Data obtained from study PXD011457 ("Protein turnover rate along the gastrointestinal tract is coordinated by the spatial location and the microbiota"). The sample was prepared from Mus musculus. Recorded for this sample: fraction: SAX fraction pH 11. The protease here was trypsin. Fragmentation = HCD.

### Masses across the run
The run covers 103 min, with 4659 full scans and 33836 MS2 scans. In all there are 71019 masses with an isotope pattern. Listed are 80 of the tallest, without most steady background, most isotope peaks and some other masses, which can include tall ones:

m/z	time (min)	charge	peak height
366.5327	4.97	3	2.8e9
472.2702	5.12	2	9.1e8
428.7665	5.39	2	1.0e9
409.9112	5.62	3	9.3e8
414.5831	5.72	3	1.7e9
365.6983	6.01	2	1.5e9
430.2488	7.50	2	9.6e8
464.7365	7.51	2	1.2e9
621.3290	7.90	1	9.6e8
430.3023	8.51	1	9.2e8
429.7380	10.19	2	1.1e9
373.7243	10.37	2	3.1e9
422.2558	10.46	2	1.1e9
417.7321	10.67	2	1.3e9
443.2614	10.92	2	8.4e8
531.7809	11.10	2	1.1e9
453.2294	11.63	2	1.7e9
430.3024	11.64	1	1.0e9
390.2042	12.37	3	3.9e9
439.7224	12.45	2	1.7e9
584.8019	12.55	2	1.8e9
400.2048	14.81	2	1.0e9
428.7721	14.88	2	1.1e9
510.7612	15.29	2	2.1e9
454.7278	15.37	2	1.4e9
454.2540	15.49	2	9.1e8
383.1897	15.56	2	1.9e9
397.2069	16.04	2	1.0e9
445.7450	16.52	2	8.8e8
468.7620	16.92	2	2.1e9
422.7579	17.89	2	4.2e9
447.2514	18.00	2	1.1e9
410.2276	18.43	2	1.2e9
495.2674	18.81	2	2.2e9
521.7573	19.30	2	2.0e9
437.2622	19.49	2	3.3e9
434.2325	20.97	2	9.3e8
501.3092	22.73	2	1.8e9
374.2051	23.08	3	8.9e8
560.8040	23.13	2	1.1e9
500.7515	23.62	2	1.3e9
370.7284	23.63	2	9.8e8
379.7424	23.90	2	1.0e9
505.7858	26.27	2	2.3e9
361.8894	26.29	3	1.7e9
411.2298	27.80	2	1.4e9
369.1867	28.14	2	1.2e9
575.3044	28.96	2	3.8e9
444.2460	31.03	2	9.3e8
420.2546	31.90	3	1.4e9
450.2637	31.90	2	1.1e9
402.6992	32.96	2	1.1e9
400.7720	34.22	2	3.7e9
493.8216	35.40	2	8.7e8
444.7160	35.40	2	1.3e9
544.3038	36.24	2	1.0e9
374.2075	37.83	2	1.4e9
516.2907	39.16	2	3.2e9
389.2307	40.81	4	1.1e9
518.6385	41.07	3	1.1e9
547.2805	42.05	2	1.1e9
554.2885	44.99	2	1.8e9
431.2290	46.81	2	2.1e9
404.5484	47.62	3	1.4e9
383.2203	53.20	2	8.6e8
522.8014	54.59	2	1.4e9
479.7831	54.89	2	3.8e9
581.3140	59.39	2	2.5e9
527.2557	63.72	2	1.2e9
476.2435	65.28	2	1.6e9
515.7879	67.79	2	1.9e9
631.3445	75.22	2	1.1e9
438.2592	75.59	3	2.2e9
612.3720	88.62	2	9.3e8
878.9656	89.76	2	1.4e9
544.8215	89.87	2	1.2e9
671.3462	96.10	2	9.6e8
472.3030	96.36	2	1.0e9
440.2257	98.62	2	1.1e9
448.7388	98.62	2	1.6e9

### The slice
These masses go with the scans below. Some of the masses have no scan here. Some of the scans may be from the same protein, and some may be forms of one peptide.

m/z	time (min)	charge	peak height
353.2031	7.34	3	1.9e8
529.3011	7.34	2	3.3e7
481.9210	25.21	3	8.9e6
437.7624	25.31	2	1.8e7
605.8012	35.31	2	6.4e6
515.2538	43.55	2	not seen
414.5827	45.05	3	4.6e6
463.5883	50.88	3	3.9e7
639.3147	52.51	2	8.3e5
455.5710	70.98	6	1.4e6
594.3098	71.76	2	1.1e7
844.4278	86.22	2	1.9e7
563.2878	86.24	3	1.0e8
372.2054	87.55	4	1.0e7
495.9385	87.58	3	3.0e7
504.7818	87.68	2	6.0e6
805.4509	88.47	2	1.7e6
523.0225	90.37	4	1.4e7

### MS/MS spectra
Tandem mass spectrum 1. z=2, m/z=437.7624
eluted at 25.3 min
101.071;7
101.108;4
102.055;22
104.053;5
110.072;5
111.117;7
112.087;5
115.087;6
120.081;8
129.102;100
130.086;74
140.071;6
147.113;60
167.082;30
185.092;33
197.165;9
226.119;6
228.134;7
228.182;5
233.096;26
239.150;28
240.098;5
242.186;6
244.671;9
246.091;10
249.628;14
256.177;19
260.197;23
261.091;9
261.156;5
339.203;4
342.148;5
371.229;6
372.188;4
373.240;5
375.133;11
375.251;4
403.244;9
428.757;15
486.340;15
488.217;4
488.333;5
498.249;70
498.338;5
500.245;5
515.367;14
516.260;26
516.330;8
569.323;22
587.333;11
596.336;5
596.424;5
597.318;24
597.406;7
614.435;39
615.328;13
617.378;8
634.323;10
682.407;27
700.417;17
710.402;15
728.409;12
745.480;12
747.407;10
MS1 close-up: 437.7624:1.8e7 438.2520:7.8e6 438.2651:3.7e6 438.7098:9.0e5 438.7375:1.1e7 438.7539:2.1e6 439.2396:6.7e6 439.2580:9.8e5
Match: EMVRVLK [99%]
Source protein: Large ribosomal subunit protein uL10m (Mrpl10, Q3TBW2)
Labelled peaks:
101.071;7 (n/a)
101.108;4 (imm K)
102.055;22 (a1)
104.053;5 (imm M)
110.072;5 (n/a)
111.117;7 (n/a)
112.087;5 (imm R-NH3)
115.087;6 (n/a)
120.081;8 (n/a)
129.102;100 (y1-H2O)
130.086;74 (y1-NH3)
140.071;6 (n/a)
147.113;60 (y1)
167.082;30 (n/a)
185.092;33 (n/a)
197.165;9 (n/a)
226.119;6 (n/a)
228.134;7 (n/a)
228.182;5 (internal VR-CO)
233.096;26 (a2)
239.150;28 (n/a)
240.098;5 (n/a)
242.186;6 (y2-H2O)
244.671;9 (n/a)
246.091;10 (n/a)
249.628;14 (b4-H2O++)
256.177;19 (internal VR)
260.197;23 (y2)
261.091;9 (b2)
261.156;5 (n/a)
339.203;4 (n/a)
342.148;5 (b3-H2O)
371.229;6 (n/a)
372.188;4 (n/a)
373.240;5 (y6++)
375.133;11 (n/a)
375.251;4 (n/a)
403.244;9 (n/a)
428.757;15 (p-H2O++)
486.340;15 (n/a)
488.217;4 (n/a)
488.333;5 (n/a)
498.249;70 (b4-H2O)
498.338;5 (y4-NH3)
500.245;5 (n/a)
515.367;14 (y4)
516.260;26 (b4)
516.330;8 (n/a)
569.323;22 (n/a)
587.333;11 (a5)
596.336;5 (n/a)
596.424;5 (n/a)
597.318;24 (b5-H2O)
597.406;7 (y5-NH3)
614.435;39 (y5)
615.328;13 (b5)
617.378;8 (n/a)
634.323;10 (n/a)
682.407;27 (n/a)
700.417;17 (a6)
710.402;15 (b6-H2O)
728.409;12 (b6)
745.480;12 (y6)
747.407;10 (n/a)

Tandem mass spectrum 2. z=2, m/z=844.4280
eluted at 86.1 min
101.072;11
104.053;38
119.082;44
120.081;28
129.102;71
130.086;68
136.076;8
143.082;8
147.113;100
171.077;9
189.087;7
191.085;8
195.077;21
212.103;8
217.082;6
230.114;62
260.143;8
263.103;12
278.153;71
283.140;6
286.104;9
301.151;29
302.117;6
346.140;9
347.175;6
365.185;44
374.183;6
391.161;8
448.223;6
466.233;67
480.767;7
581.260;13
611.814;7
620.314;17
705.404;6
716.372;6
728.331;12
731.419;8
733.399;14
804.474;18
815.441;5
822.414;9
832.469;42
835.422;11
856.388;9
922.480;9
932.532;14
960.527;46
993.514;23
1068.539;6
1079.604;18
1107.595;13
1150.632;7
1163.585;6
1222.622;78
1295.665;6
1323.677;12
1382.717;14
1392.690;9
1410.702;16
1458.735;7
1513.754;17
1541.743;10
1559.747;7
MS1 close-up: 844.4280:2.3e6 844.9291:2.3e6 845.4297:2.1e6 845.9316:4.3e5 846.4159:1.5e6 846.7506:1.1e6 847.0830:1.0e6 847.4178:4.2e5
Match: TQAYRLVQFDTSMK [99%]
Source protein: Mitochondrial amidoxime reducing component 2 (Mtarc2, Q922Q1)
Labelled peaks:
101.072;11 (imm Q)
104.053;38 (imm M)
119.082;44 (n/a)
120.081;28 (imm F)
129.102;71 (y1-H2O)
130.086;68 (y1-NH3)
136.076;8 (imm Y)
143.082;8 (n/a)
147.113;100 (y1)
171.077;9 (internal TS-H2O)
189.087;7 (internal TS)
191.085;8 (n/a)
195.077;21 (n/a)
212.103;8 (b2-H2O)
217.082;6 (internal DT)
230.114;62 (b2)
260.143;8 (y2-H2O)
263.103;12 (internal FD)
278.153;71 (y2)
283.140;6 (b3-H2O)
286.104;9 (n/a)
301.151;29 (b3)
302.117;6 (n/a)
346.140;9 (n/a)
347.175;6 (y3-H2O)
365.185;44 (y3)
374.183;6 (n/a)
391.161;8 (internal QFD)
448.223;6 (y4-H2O)
466.233;67 (y4)
480.767;7 (b8++)
581.260;13 (y5)
611.814;7 (b10++)
620.314;17 (b5)
705.404;6 (a6)
716.372;6 (b6-NH3)
728.331;12 (y6)
731.419;8 (n/a)
733.399;14 (b6)
804.474;18 (a7)
815.441;5 (b7-NH3)
822.414;9 (n/a)
832.469;42 (b7)
835.422;11 (p-H2O++)
856.388;9 (y7)
922.480;9 (n/a)
932.532;14 (a8)
960.527;46 (b8)
993.514;23 (n/a)
1068.539;6 (y9)
1079.604;18 (a9)
1107.595;13 (b9)
1150.632;7 (n/a)
1163.585;6 (n/a)
1222.622;78 (b10)
1295.665;6 (n/a)
1323.677;12 (b11)
1382.717;14 (n/a)
1392.690;9 (b12-H2O)
1410.702;16 (b12)
1458.735;7 (y12)
1513.754;17 (a13)
1541.743;10 (b13)
1559.747;7 (n/a)

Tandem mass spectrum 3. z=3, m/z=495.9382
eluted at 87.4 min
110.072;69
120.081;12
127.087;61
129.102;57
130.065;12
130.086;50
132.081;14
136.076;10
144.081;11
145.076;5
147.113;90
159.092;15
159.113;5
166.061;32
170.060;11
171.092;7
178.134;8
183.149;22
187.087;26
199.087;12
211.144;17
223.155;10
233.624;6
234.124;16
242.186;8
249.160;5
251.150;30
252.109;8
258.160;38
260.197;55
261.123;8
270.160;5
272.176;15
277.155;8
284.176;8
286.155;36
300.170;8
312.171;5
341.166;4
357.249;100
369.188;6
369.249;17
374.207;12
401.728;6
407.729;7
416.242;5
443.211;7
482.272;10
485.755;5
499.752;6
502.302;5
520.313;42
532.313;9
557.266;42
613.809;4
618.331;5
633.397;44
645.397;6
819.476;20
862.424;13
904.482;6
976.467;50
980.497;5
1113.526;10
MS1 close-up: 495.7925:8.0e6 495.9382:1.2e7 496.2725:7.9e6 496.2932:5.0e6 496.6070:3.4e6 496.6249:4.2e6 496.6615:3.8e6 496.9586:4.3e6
Match: IHNC[+57.0215]RLFGLDIK [90%]
Source protein: Mitochondrial amidoxime reducing component 2 (Mtarc2, Q922Q1)
Labelled peaks:
110.072;69 (imm H)
120.081;12 (imm F)
127.087;61 (n/a)
129.102;57 (y1-H2O)
130.065;12 (n/a)
130.086;50 (y1-NH3)
132.081;14 (n/a)
136.076;10 (n/a)
144.081;11 (n/a)
145.076;5 (n/a)
147.113;90 (y1)
159.092;15 (n/a)
159.113;5 (n/a)
166.061;32 (n/a)
170.060;11 (n/a)
171.092;7 (n/a)
178.134;8 (n/a)
183.149;22 (n/a)
187.087;26 (n/a)
199.087;12 (n/a)
211.144;17 (n/a)
223.155;10 (a2)
233.624;6 (n/a)
234.124;16 (n/a)
242.186;8 (y2-H2O)
249.160;5 (n/a)
251.150;30 (b2)
252.109;8 (n/a)
258.160;38 (n/a)
260.197;55 (y2)
261.123;8 (n/a)
270.160;5 (n/a)
272.176;15 (n/a)
277.155;8 (n/a)
284.176;8 (n/a)
286.155;36 (n/a)
300.170;8 (n/a)
312.171;5 (n/a)
341.166;4 (b5++)
357.249;100 (n/a)
369.188;6 (n/a)
369.249;17 (n/a)
374.207;12 (n/a)
401.728;6 (n/a)
407.729;7 (n/a)
416.242;5 (n/a)
443.211;7 (n/a)
482.272;10 (n/a)
485.755;5 (n/a)
499.752;6 (b8++)
502.302;5 (n/a)
520.313;42 (n/a)
532.313;9 (n/a)
557.266;42 (n/a)
613.809;4 (b10++)
618.331;5 (y10++)
633.397;44 (n/a)
645.397;6 (n/a)
819.476;20 (n/a)
862.424;13 (n/a)
904.482;6 (n/a)
976.467;50 (n/a)
980.497;5 (b8-H2O)
1113.526;10 (n/a)

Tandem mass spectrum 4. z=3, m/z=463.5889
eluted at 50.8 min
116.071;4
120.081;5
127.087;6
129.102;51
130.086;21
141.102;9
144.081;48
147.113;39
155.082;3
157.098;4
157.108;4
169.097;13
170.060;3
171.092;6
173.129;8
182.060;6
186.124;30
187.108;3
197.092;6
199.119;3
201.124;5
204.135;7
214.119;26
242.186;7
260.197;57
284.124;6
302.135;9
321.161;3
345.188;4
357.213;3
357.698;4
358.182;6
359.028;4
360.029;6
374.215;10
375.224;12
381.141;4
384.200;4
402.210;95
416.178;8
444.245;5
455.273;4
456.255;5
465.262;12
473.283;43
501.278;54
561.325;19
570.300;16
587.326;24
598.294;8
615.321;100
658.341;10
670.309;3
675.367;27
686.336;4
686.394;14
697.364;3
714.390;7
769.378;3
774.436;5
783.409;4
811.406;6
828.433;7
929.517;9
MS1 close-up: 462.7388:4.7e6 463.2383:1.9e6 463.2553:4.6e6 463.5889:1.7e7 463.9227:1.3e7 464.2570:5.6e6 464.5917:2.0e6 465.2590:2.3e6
Match: RSTGVNVNVSDLK [99%]
Source protein: Lysophospholipase D GDPD1 (Gdpd1, Q9CRY7)
Labelled peaks:
116.071;4 (n/a)
120.081;5 (n/a)
127.087;6 (n/a)
129.102;51 (y1-H2O)
130.086;21 (y1-NH3)
141.102;9 (n/a)
144.081;48 (n/a)
147.113;39 (y1)
155.082;3 (n/a)
157.098;4 (internal GV)
157.108;4 (n/a)
169.097;13 (internal VS-H2O)
170.060;3 (n/a)
171.092;6 (n/a)
173.129;8 (n/a)
182.060;6 (n/a)
186.124;30 (internal VN-CO)
187.108;3 (internal VS)
197.092;6 (n/a)
199.119;3 (n/a)
201.124;5 (n/a)
204.135;7 (n/a)
214.119;26 (internal VN)
242.186;7 (y2-H2O)
260.197;57 (y2)
284.124;6 (internal VSD-H2O)
302.135;9 (internal VSD)
321.161;3 (n/a)
345.188;4 (b3)
357.213;3 (y3-H2O)
357.698;4 (b7++)
358.182;6 (n/a)
359.028;4 (n/a)
360.029;6 (n/a)
374.215;10 (a4)
375.224;12 (y3)
381.141;4 (n/a)
384.200;4 (b4-H2O)
402.210;95 (b4)
416.178;8 (internal NVSD)
444.245;5 (y4-H2O)
455.273;4 (n/a)
456.255;5 (n/a)
465.262;12 (n/a)
473.283;43 (a5)
501.278;54 (b5)
561.325;19 (y5)
570.300;16 (n/a)
587.326;24 (a6)
598.294;8 (b6-NH3)
615.321;100 (b6)
658.341;10 (y6-NH3)
670.309;3 (n/a)
675.367;27 (y6)
686.336;4 (n/a)
686.394;14 (a7)
697.364;3 (b7-NH3)
714.390;7 (b7)
769.378;3 (n/a)
774.436;5 (y7)
783.409;4 (n/a)
811.406;6 (b8-NH3)
828.433;7 (b8)
929.517;9 (n/a)

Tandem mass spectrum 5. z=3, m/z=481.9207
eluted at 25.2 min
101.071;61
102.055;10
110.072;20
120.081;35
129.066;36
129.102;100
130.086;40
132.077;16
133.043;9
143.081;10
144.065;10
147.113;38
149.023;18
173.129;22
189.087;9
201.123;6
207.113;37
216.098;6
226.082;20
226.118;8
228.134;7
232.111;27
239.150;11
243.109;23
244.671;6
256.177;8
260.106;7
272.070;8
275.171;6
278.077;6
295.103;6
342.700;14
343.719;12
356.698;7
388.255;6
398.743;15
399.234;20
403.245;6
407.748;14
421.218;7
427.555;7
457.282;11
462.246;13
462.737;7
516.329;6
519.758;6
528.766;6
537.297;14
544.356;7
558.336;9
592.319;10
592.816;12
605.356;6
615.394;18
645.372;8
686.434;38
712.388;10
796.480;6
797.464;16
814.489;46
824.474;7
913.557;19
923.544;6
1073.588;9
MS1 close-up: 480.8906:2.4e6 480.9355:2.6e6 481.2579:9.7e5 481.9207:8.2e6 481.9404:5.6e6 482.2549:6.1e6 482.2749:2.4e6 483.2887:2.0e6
Match: GANQC[+57.0215]VQAARLGAK [99%]
Source protein: Ribokinase (Rbks, Q8R1Q9)
Labelled peaks:
101.071;61 (a2)
102.055;10 (n/a)
110.072;20 (n/a)
120.081;35 (n/a)
129.066;36 (b2)
129.102;100 (y1-H2O)
130.086;40 (y1-NH3)
132.077;16 (n/a)
133.043;9 (imm C(cam))
143.081;10 (internal AA)
144.065;10 (n/a)
147.113;38 (y1)
149.023;18 (n/a)
173.129;22 (n/a)
189.087;9 (n/a)
201.123;6 (y2-NH3)
207.113;37 (n/a)
216.098;6 (n/a)
226.082;20 (b3-NH3)
226.118;8 (n/a)
228.134;7 (internal VQ)
232.111;27 (internal C[+57.0215]V-CO)
239.150;11 (n/a)
243.109;23 (b3)
244.671;6 (n/a)
256.177;8 (n/a)
260.106;7 (internal C[+57.0215]V)
272.070;8 (n/a)
275.171;6 (y3)
278.077;6 (n/a)
295.103;6 (n/a)
342.700;14 (n/a)
343.719;12 (y7++)
356.698;7 (n/a)
388.255;6 (y4)
398.743;15 (n/a)
399.234;20 (y8-NH3++)
403.245;6 (n/a)
407.748;14 (y8++)
421.218;7 (n/a)
427.555;7 (n/a)
457.282;11 (y9++)
462.246;13 (n/a)
462.737;7 (n/a)
516.329;6 (n/a)
519.758;6 (n/a)
528.766;6 (n/a)
537.297;14 (y10++)
544.356;7 (y5)
558.336;9 (n/a)
592.319;10 (n/a)
592.816;12 (y11-NH3++)
605.356;6 (n/a)
615.394;18 (y6)
645.372;8 (n/a)
686.434;38 (y7)
712.388;10 (n/a)
796.480;6 (n/a)
797.464;16 (y8-NH3)
814.489;46 (y8)
824.474;7 (n/a)
913.557;19 (y9)
923.544;6 (n/a)
1073.588;9 (y10)

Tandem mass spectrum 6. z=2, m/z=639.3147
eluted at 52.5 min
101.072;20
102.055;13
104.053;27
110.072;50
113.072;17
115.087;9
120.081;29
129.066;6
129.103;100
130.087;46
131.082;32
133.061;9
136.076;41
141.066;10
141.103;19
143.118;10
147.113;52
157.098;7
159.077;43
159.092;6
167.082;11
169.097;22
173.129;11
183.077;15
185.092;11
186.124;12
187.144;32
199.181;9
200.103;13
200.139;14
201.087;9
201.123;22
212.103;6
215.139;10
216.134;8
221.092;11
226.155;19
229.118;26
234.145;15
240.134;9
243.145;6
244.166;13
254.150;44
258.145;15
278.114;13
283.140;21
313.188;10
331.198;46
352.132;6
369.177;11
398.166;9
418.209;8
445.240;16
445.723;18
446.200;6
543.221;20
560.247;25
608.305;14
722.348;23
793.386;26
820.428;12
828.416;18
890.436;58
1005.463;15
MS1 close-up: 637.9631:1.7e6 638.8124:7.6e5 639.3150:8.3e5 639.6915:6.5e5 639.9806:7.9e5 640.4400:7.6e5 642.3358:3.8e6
Match: unknown

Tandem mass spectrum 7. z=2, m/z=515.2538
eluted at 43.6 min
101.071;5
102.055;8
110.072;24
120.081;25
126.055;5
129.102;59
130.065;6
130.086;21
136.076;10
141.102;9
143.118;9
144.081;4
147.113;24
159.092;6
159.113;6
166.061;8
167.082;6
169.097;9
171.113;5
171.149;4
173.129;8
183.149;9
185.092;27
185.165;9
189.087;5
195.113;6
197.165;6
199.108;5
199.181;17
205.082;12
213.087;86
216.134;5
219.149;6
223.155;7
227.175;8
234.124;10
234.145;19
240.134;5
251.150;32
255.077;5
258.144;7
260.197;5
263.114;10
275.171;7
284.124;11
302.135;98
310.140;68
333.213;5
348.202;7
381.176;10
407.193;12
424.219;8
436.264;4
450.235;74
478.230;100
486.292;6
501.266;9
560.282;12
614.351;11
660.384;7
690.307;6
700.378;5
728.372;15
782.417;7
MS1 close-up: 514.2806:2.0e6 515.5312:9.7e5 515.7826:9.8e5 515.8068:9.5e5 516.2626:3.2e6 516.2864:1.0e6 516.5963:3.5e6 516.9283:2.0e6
Match: LHPPDPAPDA [99%]
Source protein: Large ribosomal subunit protein uL10m (Mrpl10, Q3TBW2)
Labelled peaks:
101.071;5 (n/a)
102.055;8 (n/a)
110.072;24 (imm H)
120.081;25 (n/a)
126.055;5 (n/a)
129.102;59 (n/a)
130.065;6 (n/a)
130.086;21 (n/a)
136.076;10 (n/a)
141.102;9 (n/a)
143.118;9 (n/a)
144.081;4 (n/a)
147.113;24 (n/a)
159.092;6 (n/a)
159.113;6 (n/a)
166.061;8 (n/a)
167.082;6 (n/a)
169.097;9 (n/a)
171.113;5 (n/a)
171.149;4 (n/a)
173.129;8 (n/a)
183.149;9 (n/a)
185.092;27 (n/a)
185.165;9 (n/a)
189.087;5 (n/a)
195.113;6 (n/a)
197.165;6 (n/a)
199.108;5 (n/a)
199.181;17 (n/a)
205.082;12 (y2)
213.087;86 (n/a)
216.134;5 (n/a)
219.149;6 (n/a)
223.155;7 (a2)
227.175;8 (n/a)
234.124;10 (n/a)
234.145;19 (n/a)
240.134;5 (n/a)
251.150;32 (b2)
255.077;5 (n/a)
258.144;7 (n/a)
260.197;5 (n/a)
263.114;10 (n/a)
275.171;7 (n/a)
284.124;11 (y3-H2O)
302.135;98 (y3)
310.140;68 (internal PPD)
333.213;5 (n/a)
348.202;7 (b3)
381.176;10 (internal PDPA)
407.193;12 (internal PPDP)
424.219;8 (n/a)
436.264;4 (n/a)
450.235;74 (n/a)
478.230;100 (internal PPDPA)
486.292;6 (n/a)
501.266;9 (n/a)
560.282;12 (b5)
614.351;11 (n/a)
660.384;7 (n/a)
690.307;6 (n/a)
700.378;5 (a7)
728.372;15 (b7)
782.417;7 (n/a)

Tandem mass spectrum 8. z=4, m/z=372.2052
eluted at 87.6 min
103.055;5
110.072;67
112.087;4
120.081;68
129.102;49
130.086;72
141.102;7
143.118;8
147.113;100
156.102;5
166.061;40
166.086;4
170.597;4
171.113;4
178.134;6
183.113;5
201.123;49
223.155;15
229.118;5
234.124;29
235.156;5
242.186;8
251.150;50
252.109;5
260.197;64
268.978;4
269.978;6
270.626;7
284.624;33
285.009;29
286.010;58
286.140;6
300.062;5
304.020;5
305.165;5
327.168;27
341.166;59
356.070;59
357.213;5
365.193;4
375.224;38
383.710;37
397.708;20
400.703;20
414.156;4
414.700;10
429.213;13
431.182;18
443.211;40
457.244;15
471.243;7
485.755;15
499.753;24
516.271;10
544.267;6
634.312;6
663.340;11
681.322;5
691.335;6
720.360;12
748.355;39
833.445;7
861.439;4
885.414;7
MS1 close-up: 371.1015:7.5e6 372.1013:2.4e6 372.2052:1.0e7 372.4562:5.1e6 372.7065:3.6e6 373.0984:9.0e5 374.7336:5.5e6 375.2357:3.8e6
Same neutral mass as scan 3, in a different charge state and at about the same time. Recurring here: scan 3's b2, b5++, b8++, y1 and y2.
Match: IHNC[+57.0215]RLFGLDIK [99%]
Source protein: Mitochondrial amidoxime reducing component 2 (Mtarc2, Q922Q1)
Labelled peaks:
103.055;5 (n/a)
110.072;67 (imm H)
112.087;4 (imm R-NH3)
120.081;68 (imm F)
129.102;49 (y1-H2O)
130.086;72 (y1-NH3)
141.102;7 (n/a)
143.118;8 (internal GL-CO)
147.113;100 (y1)
156.102;5 (n/a)
166.061;40 (n/a)
166.086;4 (n/a)
170.597;4 (n/a)
171.113;4 (internal GL)
178.134;6 (n/a)
183.113;5 (n/a)
201.123;49 (internal LD-CO)
223.155;15 (a2)
229.118;5 (internal LD)
234.124;29 (n/a)
235.156;5 (n/a)
242.186;8 (y2-H2O)
251.150;50 (b2)
252.109;5 (internal HN)
260.197;64 (y2)
268.978;4 (n/a)
269.978;6 (n/a)
270.626;7 (n/a)
284.624;33 (n/a)
285.009;29 (n/a)
286.010;58 (n/a)
286.140;6 (internal GLD)
300.062;5 (n/a)
304.020;5 (n/a)
305.165;5 (n/a)
327.168;27 (n/a)
341.166;59 (b5++)
356.070;59 (n/a)
357.213;5 (y3-H2O)
365.193;4 (b3)
375.224;38 (y3)
383.710;37 (n/a)
397.708;20 (b6++)
400.703;20 (n/a)
414.156;4 (n/a)
414.700;10 (n/a)
429.213;13 (n/a)
431.182;18 (internal NC[+57.0215]R)
443.211;40 (n/a)
457.244;15 (n/a)
471.243;7 (b7++)
485.755;15 (n/a)
499.753;24 (b8++)
516.271;10 (n/a)
544.267;6 (internal NC[+57.0215]RL)
634.312;6 (n/a)
663.340;11 (n/a)
681.322;5 (b5)
691.335;6 (n/a)
720.360;12 (n/a)
748.355;39 (n/a)
833.445;7 (n/a)
861.439;4 (n/a)
885.414;7 (n/a)

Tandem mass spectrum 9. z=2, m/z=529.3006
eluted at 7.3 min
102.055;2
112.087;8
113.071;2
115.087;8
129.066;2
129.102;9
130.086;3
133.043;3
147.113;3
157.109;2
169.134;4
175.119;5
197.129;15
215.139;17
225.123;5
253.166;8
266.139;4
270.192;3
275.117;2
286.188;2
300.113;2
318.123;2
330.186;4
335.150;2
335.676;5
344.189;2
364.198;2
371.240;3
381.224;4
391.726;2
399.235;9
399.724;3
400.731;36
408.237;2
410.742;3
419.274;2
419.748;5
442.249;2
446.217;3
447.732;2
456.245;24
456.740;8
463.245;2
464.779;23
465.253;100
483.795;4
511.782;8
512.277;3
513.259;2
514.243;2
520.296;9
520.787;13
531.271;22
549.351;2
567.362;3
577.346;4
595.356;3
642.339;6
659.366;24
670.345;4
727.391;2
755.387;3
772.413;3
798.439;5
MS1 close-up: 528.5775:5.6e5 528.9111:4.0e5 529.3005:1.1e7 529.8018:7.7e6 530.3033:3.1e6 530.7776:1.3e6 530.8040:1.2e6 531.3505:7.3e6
Match: EIRPVC[+57.0215]RK [99%]
Source protein: Spliceosome RNA helicase Ddx39b (Ddx39b, Q9Z1N5) (or a close relative)
Labelled peaks:
102.055;2 (a1)
112.087;8 (imm R-NH3)
113.071;2 (n/a)
115.087;8 (n/a)
129.066;2 (n/a)
129.102;9 (y1-H2O)
130.086;3 (y1-NH3)
133.043;3 (imm C(cam))
147.113;3 (y1)
157.109;2 (n/a)
169.134;4 (n/a)
175.119;5 (n/a)
197.129;15 (n/a)
215.139;17 (a2)
225.123;5 (b2-H2O)
253.166;8 (n/a)
266.139;4 (n/a)
270.192;3 (n/a)
275.117;2 (n/a)
286.188;2 (y2-NH3)
300.113;2 (n/a)
318.123;2 (n/a)
330.186;4 (y5++)
335.150;2 (n/a)
335.676;5 (n/a)
344.189;2 (n/a)
364.198;2 (n/a)
371.240;3 (a3)
381.224;4 (b3-H2O)
391.726;2 (n/a)
399.235;9 (b3)
399.724;3 (y6-NH3++)
400.731;36 (n/a)
408.237;2 (y6++)
410.742;3 (n/a)
419.274;2 (n/a)
419.748;5 (n/a)
442.249;2 (n/a)
446.217;3 (y3-NH3)
447.732;2 (b7-NH3++)
456.245;24 (b7++)
456.740;8 (n/a)
463.245;2 (y3)
464.779;23 (y7++)
465.253;100 (n/a)
483.795;4 (n/a)
511.782;8 (n/a)
512.277;3 (n/a)
513.259;2 (internal RPVC[+57.0215])
514.243;2 (n/a)
520.296;9 (p-H2O++)
520.787;13 (p-NH3++)
531.271;22 (n/a)
549.351;2 (n/a)
567.362;3 (a5)
577.346;4 (b5-H2O)
595.356;3 (b5)
642.339;6 (y5-NH3)
659.366;24 (y5)
670.345;4 (n/a)
727.391;2 (a6)
755.387;3 (b6)
772.413;3 (n/a)
798.439;5 (y6-NH3)

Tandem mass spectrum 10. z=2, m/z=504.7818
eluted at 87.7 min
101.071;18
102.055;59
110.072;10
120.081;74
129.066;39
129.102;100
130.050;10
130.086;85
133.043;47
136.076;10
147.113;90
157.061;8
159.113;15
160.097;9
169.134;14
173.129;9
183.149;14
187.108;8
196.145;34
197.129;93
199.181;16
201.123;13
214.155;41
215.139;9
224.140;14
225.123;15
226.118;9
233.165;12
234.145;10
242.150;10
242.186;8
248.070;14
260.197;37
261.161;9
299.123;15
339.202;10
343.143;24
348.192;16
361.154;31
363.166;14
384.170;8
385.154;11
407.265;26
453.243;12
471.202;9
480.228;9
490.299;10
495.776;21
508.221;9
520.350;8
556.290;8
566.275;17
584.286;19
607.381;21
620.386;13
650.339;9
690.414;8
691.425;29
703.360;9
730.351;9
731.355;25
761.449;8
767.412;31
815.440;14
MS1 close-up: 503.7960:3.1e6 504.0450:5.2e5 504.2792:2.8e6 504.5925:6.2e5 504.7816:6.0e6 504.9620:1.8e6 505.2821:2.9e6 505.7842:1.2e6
Match: QIC[+57.0215]SLFLK [99%]
Source protein: DNA helicase B (Helb, Q6NVF4)
Labelled peaks:
101.071;18 (a1)
102.055;59 (n/a)
110.072;10 (n/a)
120.081;74 (imm F)
129.066;39 (n/a)
129.102;100 (y1-H2O)
130.050;10 (n/a)
130.086;85 (y1-NH3)
133.043;47 (imm C(cam))
136.076;10 (n/a)
147.113;90 (y1)
157.061;8 (n/a)
159.113;15 (n/a)
160.097;9 (n/a)
169.134;14 (n/a)
173.129;9 (n/a)
183.149;14 (n/a)
187.108;8 (n/a)
196.145;34 (n/a)
197.129;93 (n/a)
199.181;16 (n/a)
201.123;13 (n/a)
214.155;41 (a2)
215.139;9 (n/a)
224.140;14 (b2-H2O)
225.123;15 (b2-NH3)
226.118;9 (n/a)
233.165;12 (n/a)
234.145;10 (n/a)
242.150;10 (b2)
242.186;8 (y2-H2O)
248.070;14 (n/a)
260.197;37 (y2)
261.161;9 (n/a)
299.123;15 (n/a)
339.202;10 (n/a)
343.143;24 (internal IC[+57.0215]S-H2O)
348.192;16 (internal SLF)
361.154;31 (internal IC[+57.0215]S)
363.166;14 (n/a)
384.170;8 (b3-H2O)
385.154;11 (b3-NH3)
407.265;26 (y3)
453.243;12 (n/a)
471.202;9 (b4-H2O)
480.228;9 (n/a)
490.299;10 (n/a)
495.776;21 (p-H2O++)
508.221;9 (internal C[+57.0215]SLF)
520.350;8 (y4)
556.290;8 (n/a)
566.275;17 (n/a)
584.286;19 (b5-H2O)
607.381;21 (y5)
620.386;13 (n/a)
650.339;9 (n/a)
690.414;8 (n/a)
691.425;29 (n/a)
703.360;9 (n/a)
730.351;9 (n/a)
731.355;25 (b6-H2O)
761.449;8 (n/a)
767.412;31 (y6)
815.440;14 (n/a)

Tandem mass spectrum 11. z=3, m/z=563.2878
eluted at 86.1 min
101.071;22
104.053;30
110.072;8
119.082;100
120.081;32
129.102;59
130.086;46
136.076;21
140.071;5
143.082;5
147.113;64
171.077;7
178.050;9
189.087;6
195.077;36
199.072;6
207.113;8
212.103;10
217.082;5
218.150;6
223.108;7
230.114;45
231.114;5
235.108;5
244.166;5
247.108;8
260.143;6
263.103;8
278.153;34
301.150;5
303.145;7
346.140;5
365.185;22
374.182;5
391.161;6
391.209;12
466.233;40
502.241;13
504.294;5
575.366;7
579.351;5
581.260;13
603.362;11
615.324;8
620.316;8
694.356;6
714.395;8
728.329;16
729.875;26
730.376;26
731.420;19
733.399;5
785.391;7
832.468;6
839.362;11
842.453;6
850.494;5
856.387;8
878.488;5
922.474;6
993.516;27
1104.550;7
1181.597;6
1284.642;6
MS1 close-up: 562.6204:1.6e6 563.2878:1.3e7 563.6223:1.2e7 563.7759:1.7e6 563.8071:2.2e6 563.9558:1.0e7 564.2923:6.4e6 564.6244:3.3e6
Same neutral mass as scan 2, at another charge and at about the same time. Recurring here: that scan's b7, y1, y2, y3, y4, y5, y6 and y7.
Match: TQAYRLVQFDTSMK [99%]
Source protein: Mitochondrial amidoxime reducing component 2 (Mtarc2, Q922Q1)
Labelled peaks:
101.071;22 (imm Q)
104.053;30 (imm M)
110.072;8 (n/a)
119.082;100 (n/a)
120.081;32 (imm F)
129.102;59 (y1-H2O)
130.086;46 (y1-NH3)
136.076;21 (imm Y)
140.071;5 (n/a)
143.082;5 (n/a)
147.113;64 (y1)
171.077;7 (internal TS-H2O)
178.050;9 (n/a)
189.087;6 (internal TS)
195.077;36 (n/a)
199.072;6 (internal DT-H2O)
207.113;8 (internal AY-CO)
212.103;10 (b2-H2O)
217.082;5 (internal DT)
218.150;6 (n/a)
223.108;7 (n/a)
230.114;45 (b2)
231.114;5 (n/a)
235.108;5 (internal AY)
244.166;5 (n/a)
247.108;8 (n/a)
260.143;6 (y2-H2O)
263.103;8 (internal FD)
278.153;34 (y2)
301.150;5 (b3)
303.145;7 (n/a)
346.140;5 (n/a)
365.185;22 (y3)
374.182;5 (n/a)
391.161;6 (internal QFD)
391.209;12 (internal AYR)
466.233;40 (y4)
502.241;13 (n/a)
504.294;5 (internal AYRL)
575.366;7 (n/a)
579.351;5 (n/a)
581.260;13 (y5)
603.362;11 (n/a)
615.324;8 (n/a)
620.316;8 (b5)
694.356;6 (y11++)
714.395;8 (n/a)
728.329;16 (y6)
729.875;26 (y12++)
730.376;26 (y12++ 13C)
731.420;19 (n/a)
733.399;5 (b6)
785.391;7 (y13-NH3++)
832.468;6 (b7)
839.362;11 (y7-NH3)
842.453;6 (n/a)
850.494;5 (n/a)
856.387;8 (y7)
878.488;5 (n/a)
922.474;6 (n/a)
993.516;27 (n/a)
1104.550;7 (n/a)
1181.597;6 (n/a)
1284.642;6 (n/a)

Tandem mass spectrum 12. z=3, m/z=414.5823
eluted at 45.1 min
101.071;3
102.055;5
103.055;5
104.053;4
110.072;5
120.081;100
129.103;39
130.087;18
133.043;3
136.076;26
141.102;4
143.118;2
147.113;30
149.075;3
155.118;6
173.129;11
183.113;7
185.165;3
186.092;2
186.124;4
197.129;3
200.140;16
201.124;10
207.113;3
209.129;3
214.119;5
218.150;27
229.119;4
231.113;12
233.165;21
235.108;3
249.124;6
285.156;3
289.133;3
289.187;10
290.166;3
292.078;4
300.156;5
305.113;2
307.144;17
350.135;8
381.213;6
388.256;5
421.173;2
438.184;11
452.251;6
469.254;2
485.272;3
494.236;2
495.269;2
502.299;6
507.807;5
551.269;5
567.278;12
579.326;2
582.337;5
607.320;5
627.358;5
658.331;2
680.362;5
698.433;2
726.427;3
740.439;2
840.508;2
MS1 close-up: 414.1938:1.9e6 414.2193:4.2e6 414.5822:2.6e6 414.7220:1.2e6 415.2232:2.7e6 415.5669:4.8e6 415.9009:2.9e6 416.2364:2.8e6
Match: NLSRGLVNVAAK [98%]
Source protein: Acidic fibroblast growth factor intracellular-binding protein (Fibp, Q9JI19)
Labelled peaks:
101.071;3 (n/a)
102.055;5 (n/a)
103.055;5 (n/a)
104.053;4 (n/a)
110.072;5 (n/a)
120.081;100 (n/a)
129.103;39 (y1-H2O)
130.087;18 (y1-NH3)
133.043;3 (n/a)
136.076;26 (n/a)
141.102;4 (n/a)
143.118;2 (n/a)
147.113;30 (y1)
149.075;3 (n/a)
155.118;6 (n/a)
173.129;11 (n/a)
183.113;7 (n/a)
185.165;3 (n/a)
186.092;2 (n/a)
186.124;4 (n/a)
197.129;3 (n/a)
200.140;16 (a2)
201.124;10 (y2-NH3)
207.113;3 (n/a)
209.129;3 (n/a)
214.119;5 (n/a)
218.150;27 (y2)
229.119;4 (n/a)
231.113;12 (n/a)
233.165;21 (n/a)
235.108;3 (n/a)
249.124;6 (n/a)
285.156;3 (internal NVA)
289.133;3 (n/a)
289.187;10 (y3)
290.166;3 (n/a)
292.078;4 (n/a)
300.156;5 (n/a)
305.113;2 (n/a)
307.144;17 (n/a)
350.135;8 (n/a)
381.213;6 (n/a)
388.256;5 (y4)
421.173;2 (n/a)
438.184;11 (n/a)
452.251;6 (n/a)
469.254;2 (n/a)
485.272;3 (y5-NH3)
494.236;2 (n/a)
495.269;2 (n/a)
502.299;6 (y5)
507.807;5 (y10++)
551.269;5 (n/a)
567.278;12 (n/a)
579.326;2 (n/a)
582.337;5 (n/a)
607.320;5 (n/a)
627.358;5 (n/a)
658.331;2 (n/a)
680.362;5 (n/a)
698.433;2 (n/a)
726.427;3 (n/a)
740.439;2 (b7)
840.508;2 (n/a)

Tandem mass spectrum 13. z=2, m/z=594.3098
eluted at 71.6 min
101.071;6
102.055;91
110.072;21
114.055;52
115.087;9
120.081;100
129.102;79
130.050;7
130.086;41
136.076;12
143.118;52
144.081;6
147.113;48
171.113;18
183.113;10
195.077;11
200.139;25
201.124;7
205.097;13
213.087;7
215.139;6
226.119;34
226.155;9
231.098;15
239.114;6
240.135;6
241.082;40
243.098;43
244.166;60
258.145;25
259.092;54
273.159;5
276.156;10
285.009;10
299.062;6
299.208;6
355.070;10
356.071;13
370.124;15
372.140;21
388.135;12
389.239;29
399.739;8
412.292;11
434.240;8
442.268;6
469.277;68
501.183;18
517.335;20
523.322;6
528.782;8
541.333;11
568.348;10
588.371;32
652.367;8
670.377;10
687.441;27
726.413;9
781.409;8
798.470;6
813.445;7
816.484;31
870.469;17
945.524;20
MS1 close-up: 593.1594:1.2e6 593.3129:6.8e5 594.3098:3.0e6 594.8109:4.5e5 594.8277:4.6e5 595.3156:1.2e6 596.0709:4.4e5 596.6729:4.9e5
Match: [+42.0106]-AEEEVAKLEK [99%]
Source protein: Rabankyrin-5 (Ankfy1, Q810B6)
Labelled peaks:
101.071;6 (n/a)
102.055;91 (imm E)
110.072;21 (n/a)
114.055;52 (b1)
115.087;9 (n/a)
120.081;100 (n/a)
129.102;79 (y1-H2O)
130.050;7 (n/a)
130.086;41 (y1-NH3)
136.076;12 (n/a)
143.118;52 (n/a)
144.081;6 (n/a)
147.113;48 (y1)
171.113;18 (n/a)
183.113;10 (n/a)
195.077;11 (n/a)
200.139;25 (n/a)
201.124;7 (n/a)
205.097;13 (n/a)
213.087;7 (n/a)
215.139;6 (n/a)
226.119;34 (n/a)
226.155;9 (n/a)
231.098;15 (n/a)
239.114;6 (n/a)
240.135;6 (n/a)
241.082;40 (n/a)
243.098;43 (b2)
244.166;60 (n/a)
258.145;25 (y2-H2O)
259.092;54 (n/a)
273.159;5 (n/a)
276.156;10 (y2)
285.009;10 (n/a)
299.062;6 (n/a)
299.208;6 (internal VAK)
355.070;10 (n/a)
356.071;13 (n/a)
370.124;15 (internal EEE-H2O)
372.140;21 (b3)
388.135;12 (internal EEE)
389.239;29 (y3)
399.739;8 (y7-H2O++)
412.292;11 (internal VAKL)
434.240;8 (n/a)
442.268;6 (internal AKLE)
469.277;68 (n/a)
501.183;18 (b4)
517.335;20 (y4)
523.322;6 (n/a)
528.782;8 (y9-H2O++)
541.333;11 (n/a)
568.348;10 (n/a)
588.371;32 (y5)
652.367;8 (n/a)
670.377;10 (n/a)
687.441;27 (y6)
726.413;9 (n/a)
781.409;8 (n/a)
798.470;6 (y7-H2O)
813.445;7 (n/a)
816.484;31 (y7)
870.469;17 (n/a)
945.524;20 (y8)

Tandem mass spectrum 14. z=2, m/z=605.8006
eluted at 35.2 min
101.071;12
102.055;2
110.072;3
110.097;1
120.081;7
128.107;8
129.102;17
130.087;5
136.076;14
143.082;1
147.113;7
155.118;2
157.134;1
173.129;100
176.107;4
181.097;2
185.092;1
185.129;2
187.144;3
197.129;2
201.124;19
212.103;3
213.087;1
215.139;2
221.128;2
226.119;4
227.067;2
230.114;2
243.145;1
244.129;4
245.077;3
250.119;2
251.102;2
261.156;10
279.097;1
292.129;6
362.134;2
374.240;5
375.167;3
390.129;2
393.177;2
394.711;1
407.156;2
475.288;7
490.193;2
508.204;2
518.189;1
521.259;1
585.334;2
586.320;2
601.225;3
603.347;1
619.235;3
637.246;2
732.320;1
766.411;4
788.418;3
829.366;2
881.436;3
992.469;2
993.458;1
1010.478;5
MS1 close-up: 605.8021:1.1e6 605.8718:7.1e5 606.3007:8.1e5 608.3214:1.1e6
Match: TVEDYQTLNK [99%]
Source protein: GDH/6PGL endoplasmic bifunctional protein (H6pd, Q8CFX1)
Labelled peaks:
101.071;12 (imm Q)
102.055;2 (imm E)
110.072;3 (n/a)
110.097;1 (n/a)
120.081;7 (n/a)
128.107;8 (n/a)
129.102;17 (y1-H2O)
130.087;5 (y1-NH3)
136.076;14 (imm Y)
143.082;1 (n/a)
147.113;7 (y1)
155.118;2 (n/a)
157.134;1 (n/a)
173.129;100 (a2)
176.107;4 (n/a)
181.097;2 (n/a)
185.092;1 (n/a)
185.129;2 (n/a)
187.144;3 (internal TL-CO)
197.129;2 (internal TL-H2O)
201.124;19 (b2)
212.103;3 (internal QT-H2O)
213.087;1 (n/a)
215.139;2 (internal TL)
221.128;2 (n/a)
226.119;4 (n/a)
227.067;2 (internal ED-H2O)
230.114;2 (internal QT)
243.145;1 (y2-H2O)
244.129;4 (y2-NH3)
245.077;3 (internal ED)
250.119;2 (n/a)
251.102;2 (internal DY-CO)
261.156;10 (y2)
279.097;1 (internal DY)
292.129;6 (internal YQ)
362.134;2 (n/a)
374.240;5 (y3)
375.167;3 (internal YQT-H2O)
390.129;2 (n/a)
393.177;2 (internal YQT)
394.711;1 (n/a)
407.156;2 (internal DYQ)
475.288;7 (y4)
490.193;2 (n/a)
508.204;2 (internal DYQT)
518.189;1 (n/a)
521.259;1 (n/a)
585.334;2 (y5-H2O)
586.320;2 (y5-NH3)
601.225;3 (n/a)
603.347;1 (y5)
619.235;3 (n/a)
637.246;2 (n/a)
732.320;1 (n/a)
766.411;4 (y6)
788.418;3 (n/a)
829.366;2 (n/a)
881.436;3 (y7)
992.469;2 (y8-H2O)
993.458;1 (y8-NH3)
1010.478;5 (y8)

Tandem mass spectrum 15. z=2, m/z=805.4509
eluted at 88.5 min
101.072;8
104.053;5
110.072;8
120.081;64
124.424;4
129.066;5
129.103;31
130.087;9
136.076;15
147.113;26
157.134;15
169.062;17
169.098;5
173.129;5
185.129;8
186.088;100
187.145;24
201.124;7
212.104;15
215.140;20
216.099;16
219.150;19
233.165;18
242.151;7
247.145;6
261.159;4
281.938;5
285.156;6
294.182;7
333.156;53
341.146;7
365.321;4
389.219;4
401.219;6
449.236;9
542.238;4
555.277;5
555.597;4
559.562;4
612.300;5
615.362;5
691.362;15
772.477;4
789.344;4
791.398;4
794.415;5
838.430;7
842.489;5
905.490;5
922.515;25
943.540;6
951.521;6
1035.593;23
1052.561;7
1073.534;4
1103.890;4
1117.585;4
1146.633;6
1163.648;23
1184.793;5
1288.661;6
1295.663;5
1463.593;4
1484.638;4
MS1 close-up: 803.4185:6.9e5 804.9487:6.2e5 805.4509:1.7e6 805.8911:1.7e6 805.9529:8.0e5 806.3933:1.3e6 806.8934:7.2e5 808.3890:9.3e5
Match: GQFLQLSQYRQLK selected as M+1 [99%]
Source protein: GDH/6PGL endoplasmic bifunctional protein (H6pd, Q8CFX1)
Labelled peaks:
101.072;8 (imm Q)
104.053;5 (n/a)
110.072;8 (n/a)
120.081;64 (imm F)
124.424;4 (n/a)
129.066;5 (n/a)
129.103;31 (y1-H2O)
130.087;9 (y1-NH3)
136.076;15 (imm Y)
147.113;26 (y1)
157.134;15 (n/a)
169.062;17 (b2-NH3)
169.098;5 (n/a)
173.129;5 (internal LS-CO)
185.129;8 (n/a)
186.088;100 (b2)
187.145;24 (n/a)
201.124;7 (internal LS)
212.104;15 (n/a)
215.140;20 (n/a)
216.099;16 (internal SQ)
219.150;19 (n/a)
233.165;18 (internal FL-CO)
242.151;7 (internal LQ)
247.145;6 (n/a)
261.159;4 (internal FL)
281.938;5 (n/a)
285.156;6 (n/a)
294.182;7 (n/a)
333.156;53 (b3)
341.146;7 (n/a)
365.321;4 (n/a)
389.219;4 (internal QFL)
401.219;6 (n/a)
449.236;9 (n/a)
542.238;4 (n/a)
555.277;5 (n/a)
555.597;4 (n/a)
559.562;4 (n/a)
612.300;5 (n/a)
615.362;5 (n/a)
691.362;15 (n/a)
772.477;4 (n/a)
789.344;4 (n/a)
791.398;4 (n/a)
794.415;5 (n/a)
838.430;7 (n/a)
842.489;5 (n/a)
905.490;5 (y7-NH3)
922.515;25 (y7)
943.540;6 (n/a)
951.521;6 (n/a)
1035.593;23 (y8)
1052.561;7 (n/a)
1073.534;4 (n/a)
1103.890;4 (n/a)
1117.585;4 (n/a)
1146.633;6 (y9-NH3)
1163.648;23 (y9)
1184.793;5 (n/a)
1288.661;6 (n/a)
1295.663;5 (n/a)
1463.593;4 (n/a)
1484.638;4 (n/a)

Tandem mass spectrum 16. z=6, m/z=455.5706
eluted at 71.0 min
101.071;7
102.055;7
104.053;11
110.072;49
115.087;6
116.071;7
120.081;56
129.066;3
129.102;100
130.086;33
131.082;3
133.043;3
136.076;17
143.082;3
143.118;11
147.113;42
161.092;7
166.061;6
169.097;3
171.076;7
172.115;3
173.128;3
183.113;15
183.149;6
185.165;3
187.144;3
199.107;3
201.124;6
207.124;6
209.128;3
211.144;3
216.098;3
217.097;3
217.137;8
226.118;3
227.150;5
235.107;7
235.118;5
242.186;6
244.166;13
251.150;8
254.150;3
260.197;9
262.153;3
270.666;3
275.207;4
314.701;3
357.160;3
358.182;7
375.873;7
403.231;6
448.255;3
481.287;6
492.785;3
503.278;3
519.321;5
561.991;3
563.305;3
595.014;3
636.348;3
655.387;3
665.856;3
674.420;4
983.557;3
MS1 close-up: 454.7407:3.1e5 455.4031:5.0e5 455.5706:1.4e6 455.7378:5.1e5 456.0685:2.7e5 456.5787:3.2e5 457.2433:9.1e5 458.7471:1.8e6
Match: no confident match

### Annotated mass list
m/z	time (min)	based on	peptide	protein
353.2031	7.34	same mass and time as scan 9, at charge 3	EIRPVC[+57.0215]RK	Ddx39b (or a close relative)
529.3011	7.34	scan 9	EIRPVC[+57.0215]RK	Ddx39b (or a close relative)
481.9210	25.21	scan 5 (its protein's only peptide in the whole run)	GANQC[+57.0215]VQAARLGAK	Rbks (rests on one peptide)
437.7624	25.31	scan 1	EMVRVLK	Mrpl10
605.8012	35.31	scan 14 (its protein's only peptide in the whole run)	TVEDYQTLNK	H6pd (rests on one peptide)
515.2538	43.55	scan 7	LHPPDPAPDA	Mrpl10
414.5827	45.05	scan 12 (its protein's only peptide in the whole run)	NLSRGLVNVAAK	Fibp (rests on one peptide)
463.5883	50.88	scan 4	RSTGVNVNVSDLK	Gdpd1
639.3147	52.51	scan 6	unassigned	-
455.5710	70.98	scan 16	unassigned	-
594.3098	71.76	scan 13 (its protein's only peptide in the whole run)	[+42.0106]-AEEEVAKLEK	Ankfy1 (rests on one peptide)
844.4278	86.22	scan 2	TQAYRLVQFDTSMK	Mtarc2
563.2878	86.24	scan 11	TQAYRLVQFDTSMK	Mtarc2
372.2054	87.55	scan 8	IHNC[+57.0215]RLFGLDIK	Mtarc2
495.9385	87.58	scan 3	IHNC[+57.0215]RLFGLDIK	Mtarc2
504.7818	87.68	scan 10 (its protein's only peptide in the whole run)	QIC[+57.0215]SLFLK	Helb (rests on one peptide)
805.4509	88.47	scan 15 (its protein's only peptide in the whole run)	GQFLQLSQYRQLK selected as M+1	H6pd (rests on one peptide)
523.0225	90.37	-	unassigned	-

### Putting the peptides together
- Scans 1 and 7: 2 peptides of Large ribosomal subunit protein uL10m (Mrpl10, Q3TBW2). These scans cover residues 163-169 and 253-262 of its 262 residues.
- Scans 2, 3, 8 and 11: 2 peptides of Mitochondrial amidoxime reducing component 2 (Mtarc2, Q922Q1). These scans cover residues 145-156 and 174-187 of its 338 residues.
- Scans 14 and 15: 2 peptides of GDH/6PGL endoplasmic bifunctional protein (H6pd, Q8CFX1). These scans cover residues 97-119 of its 789 residues.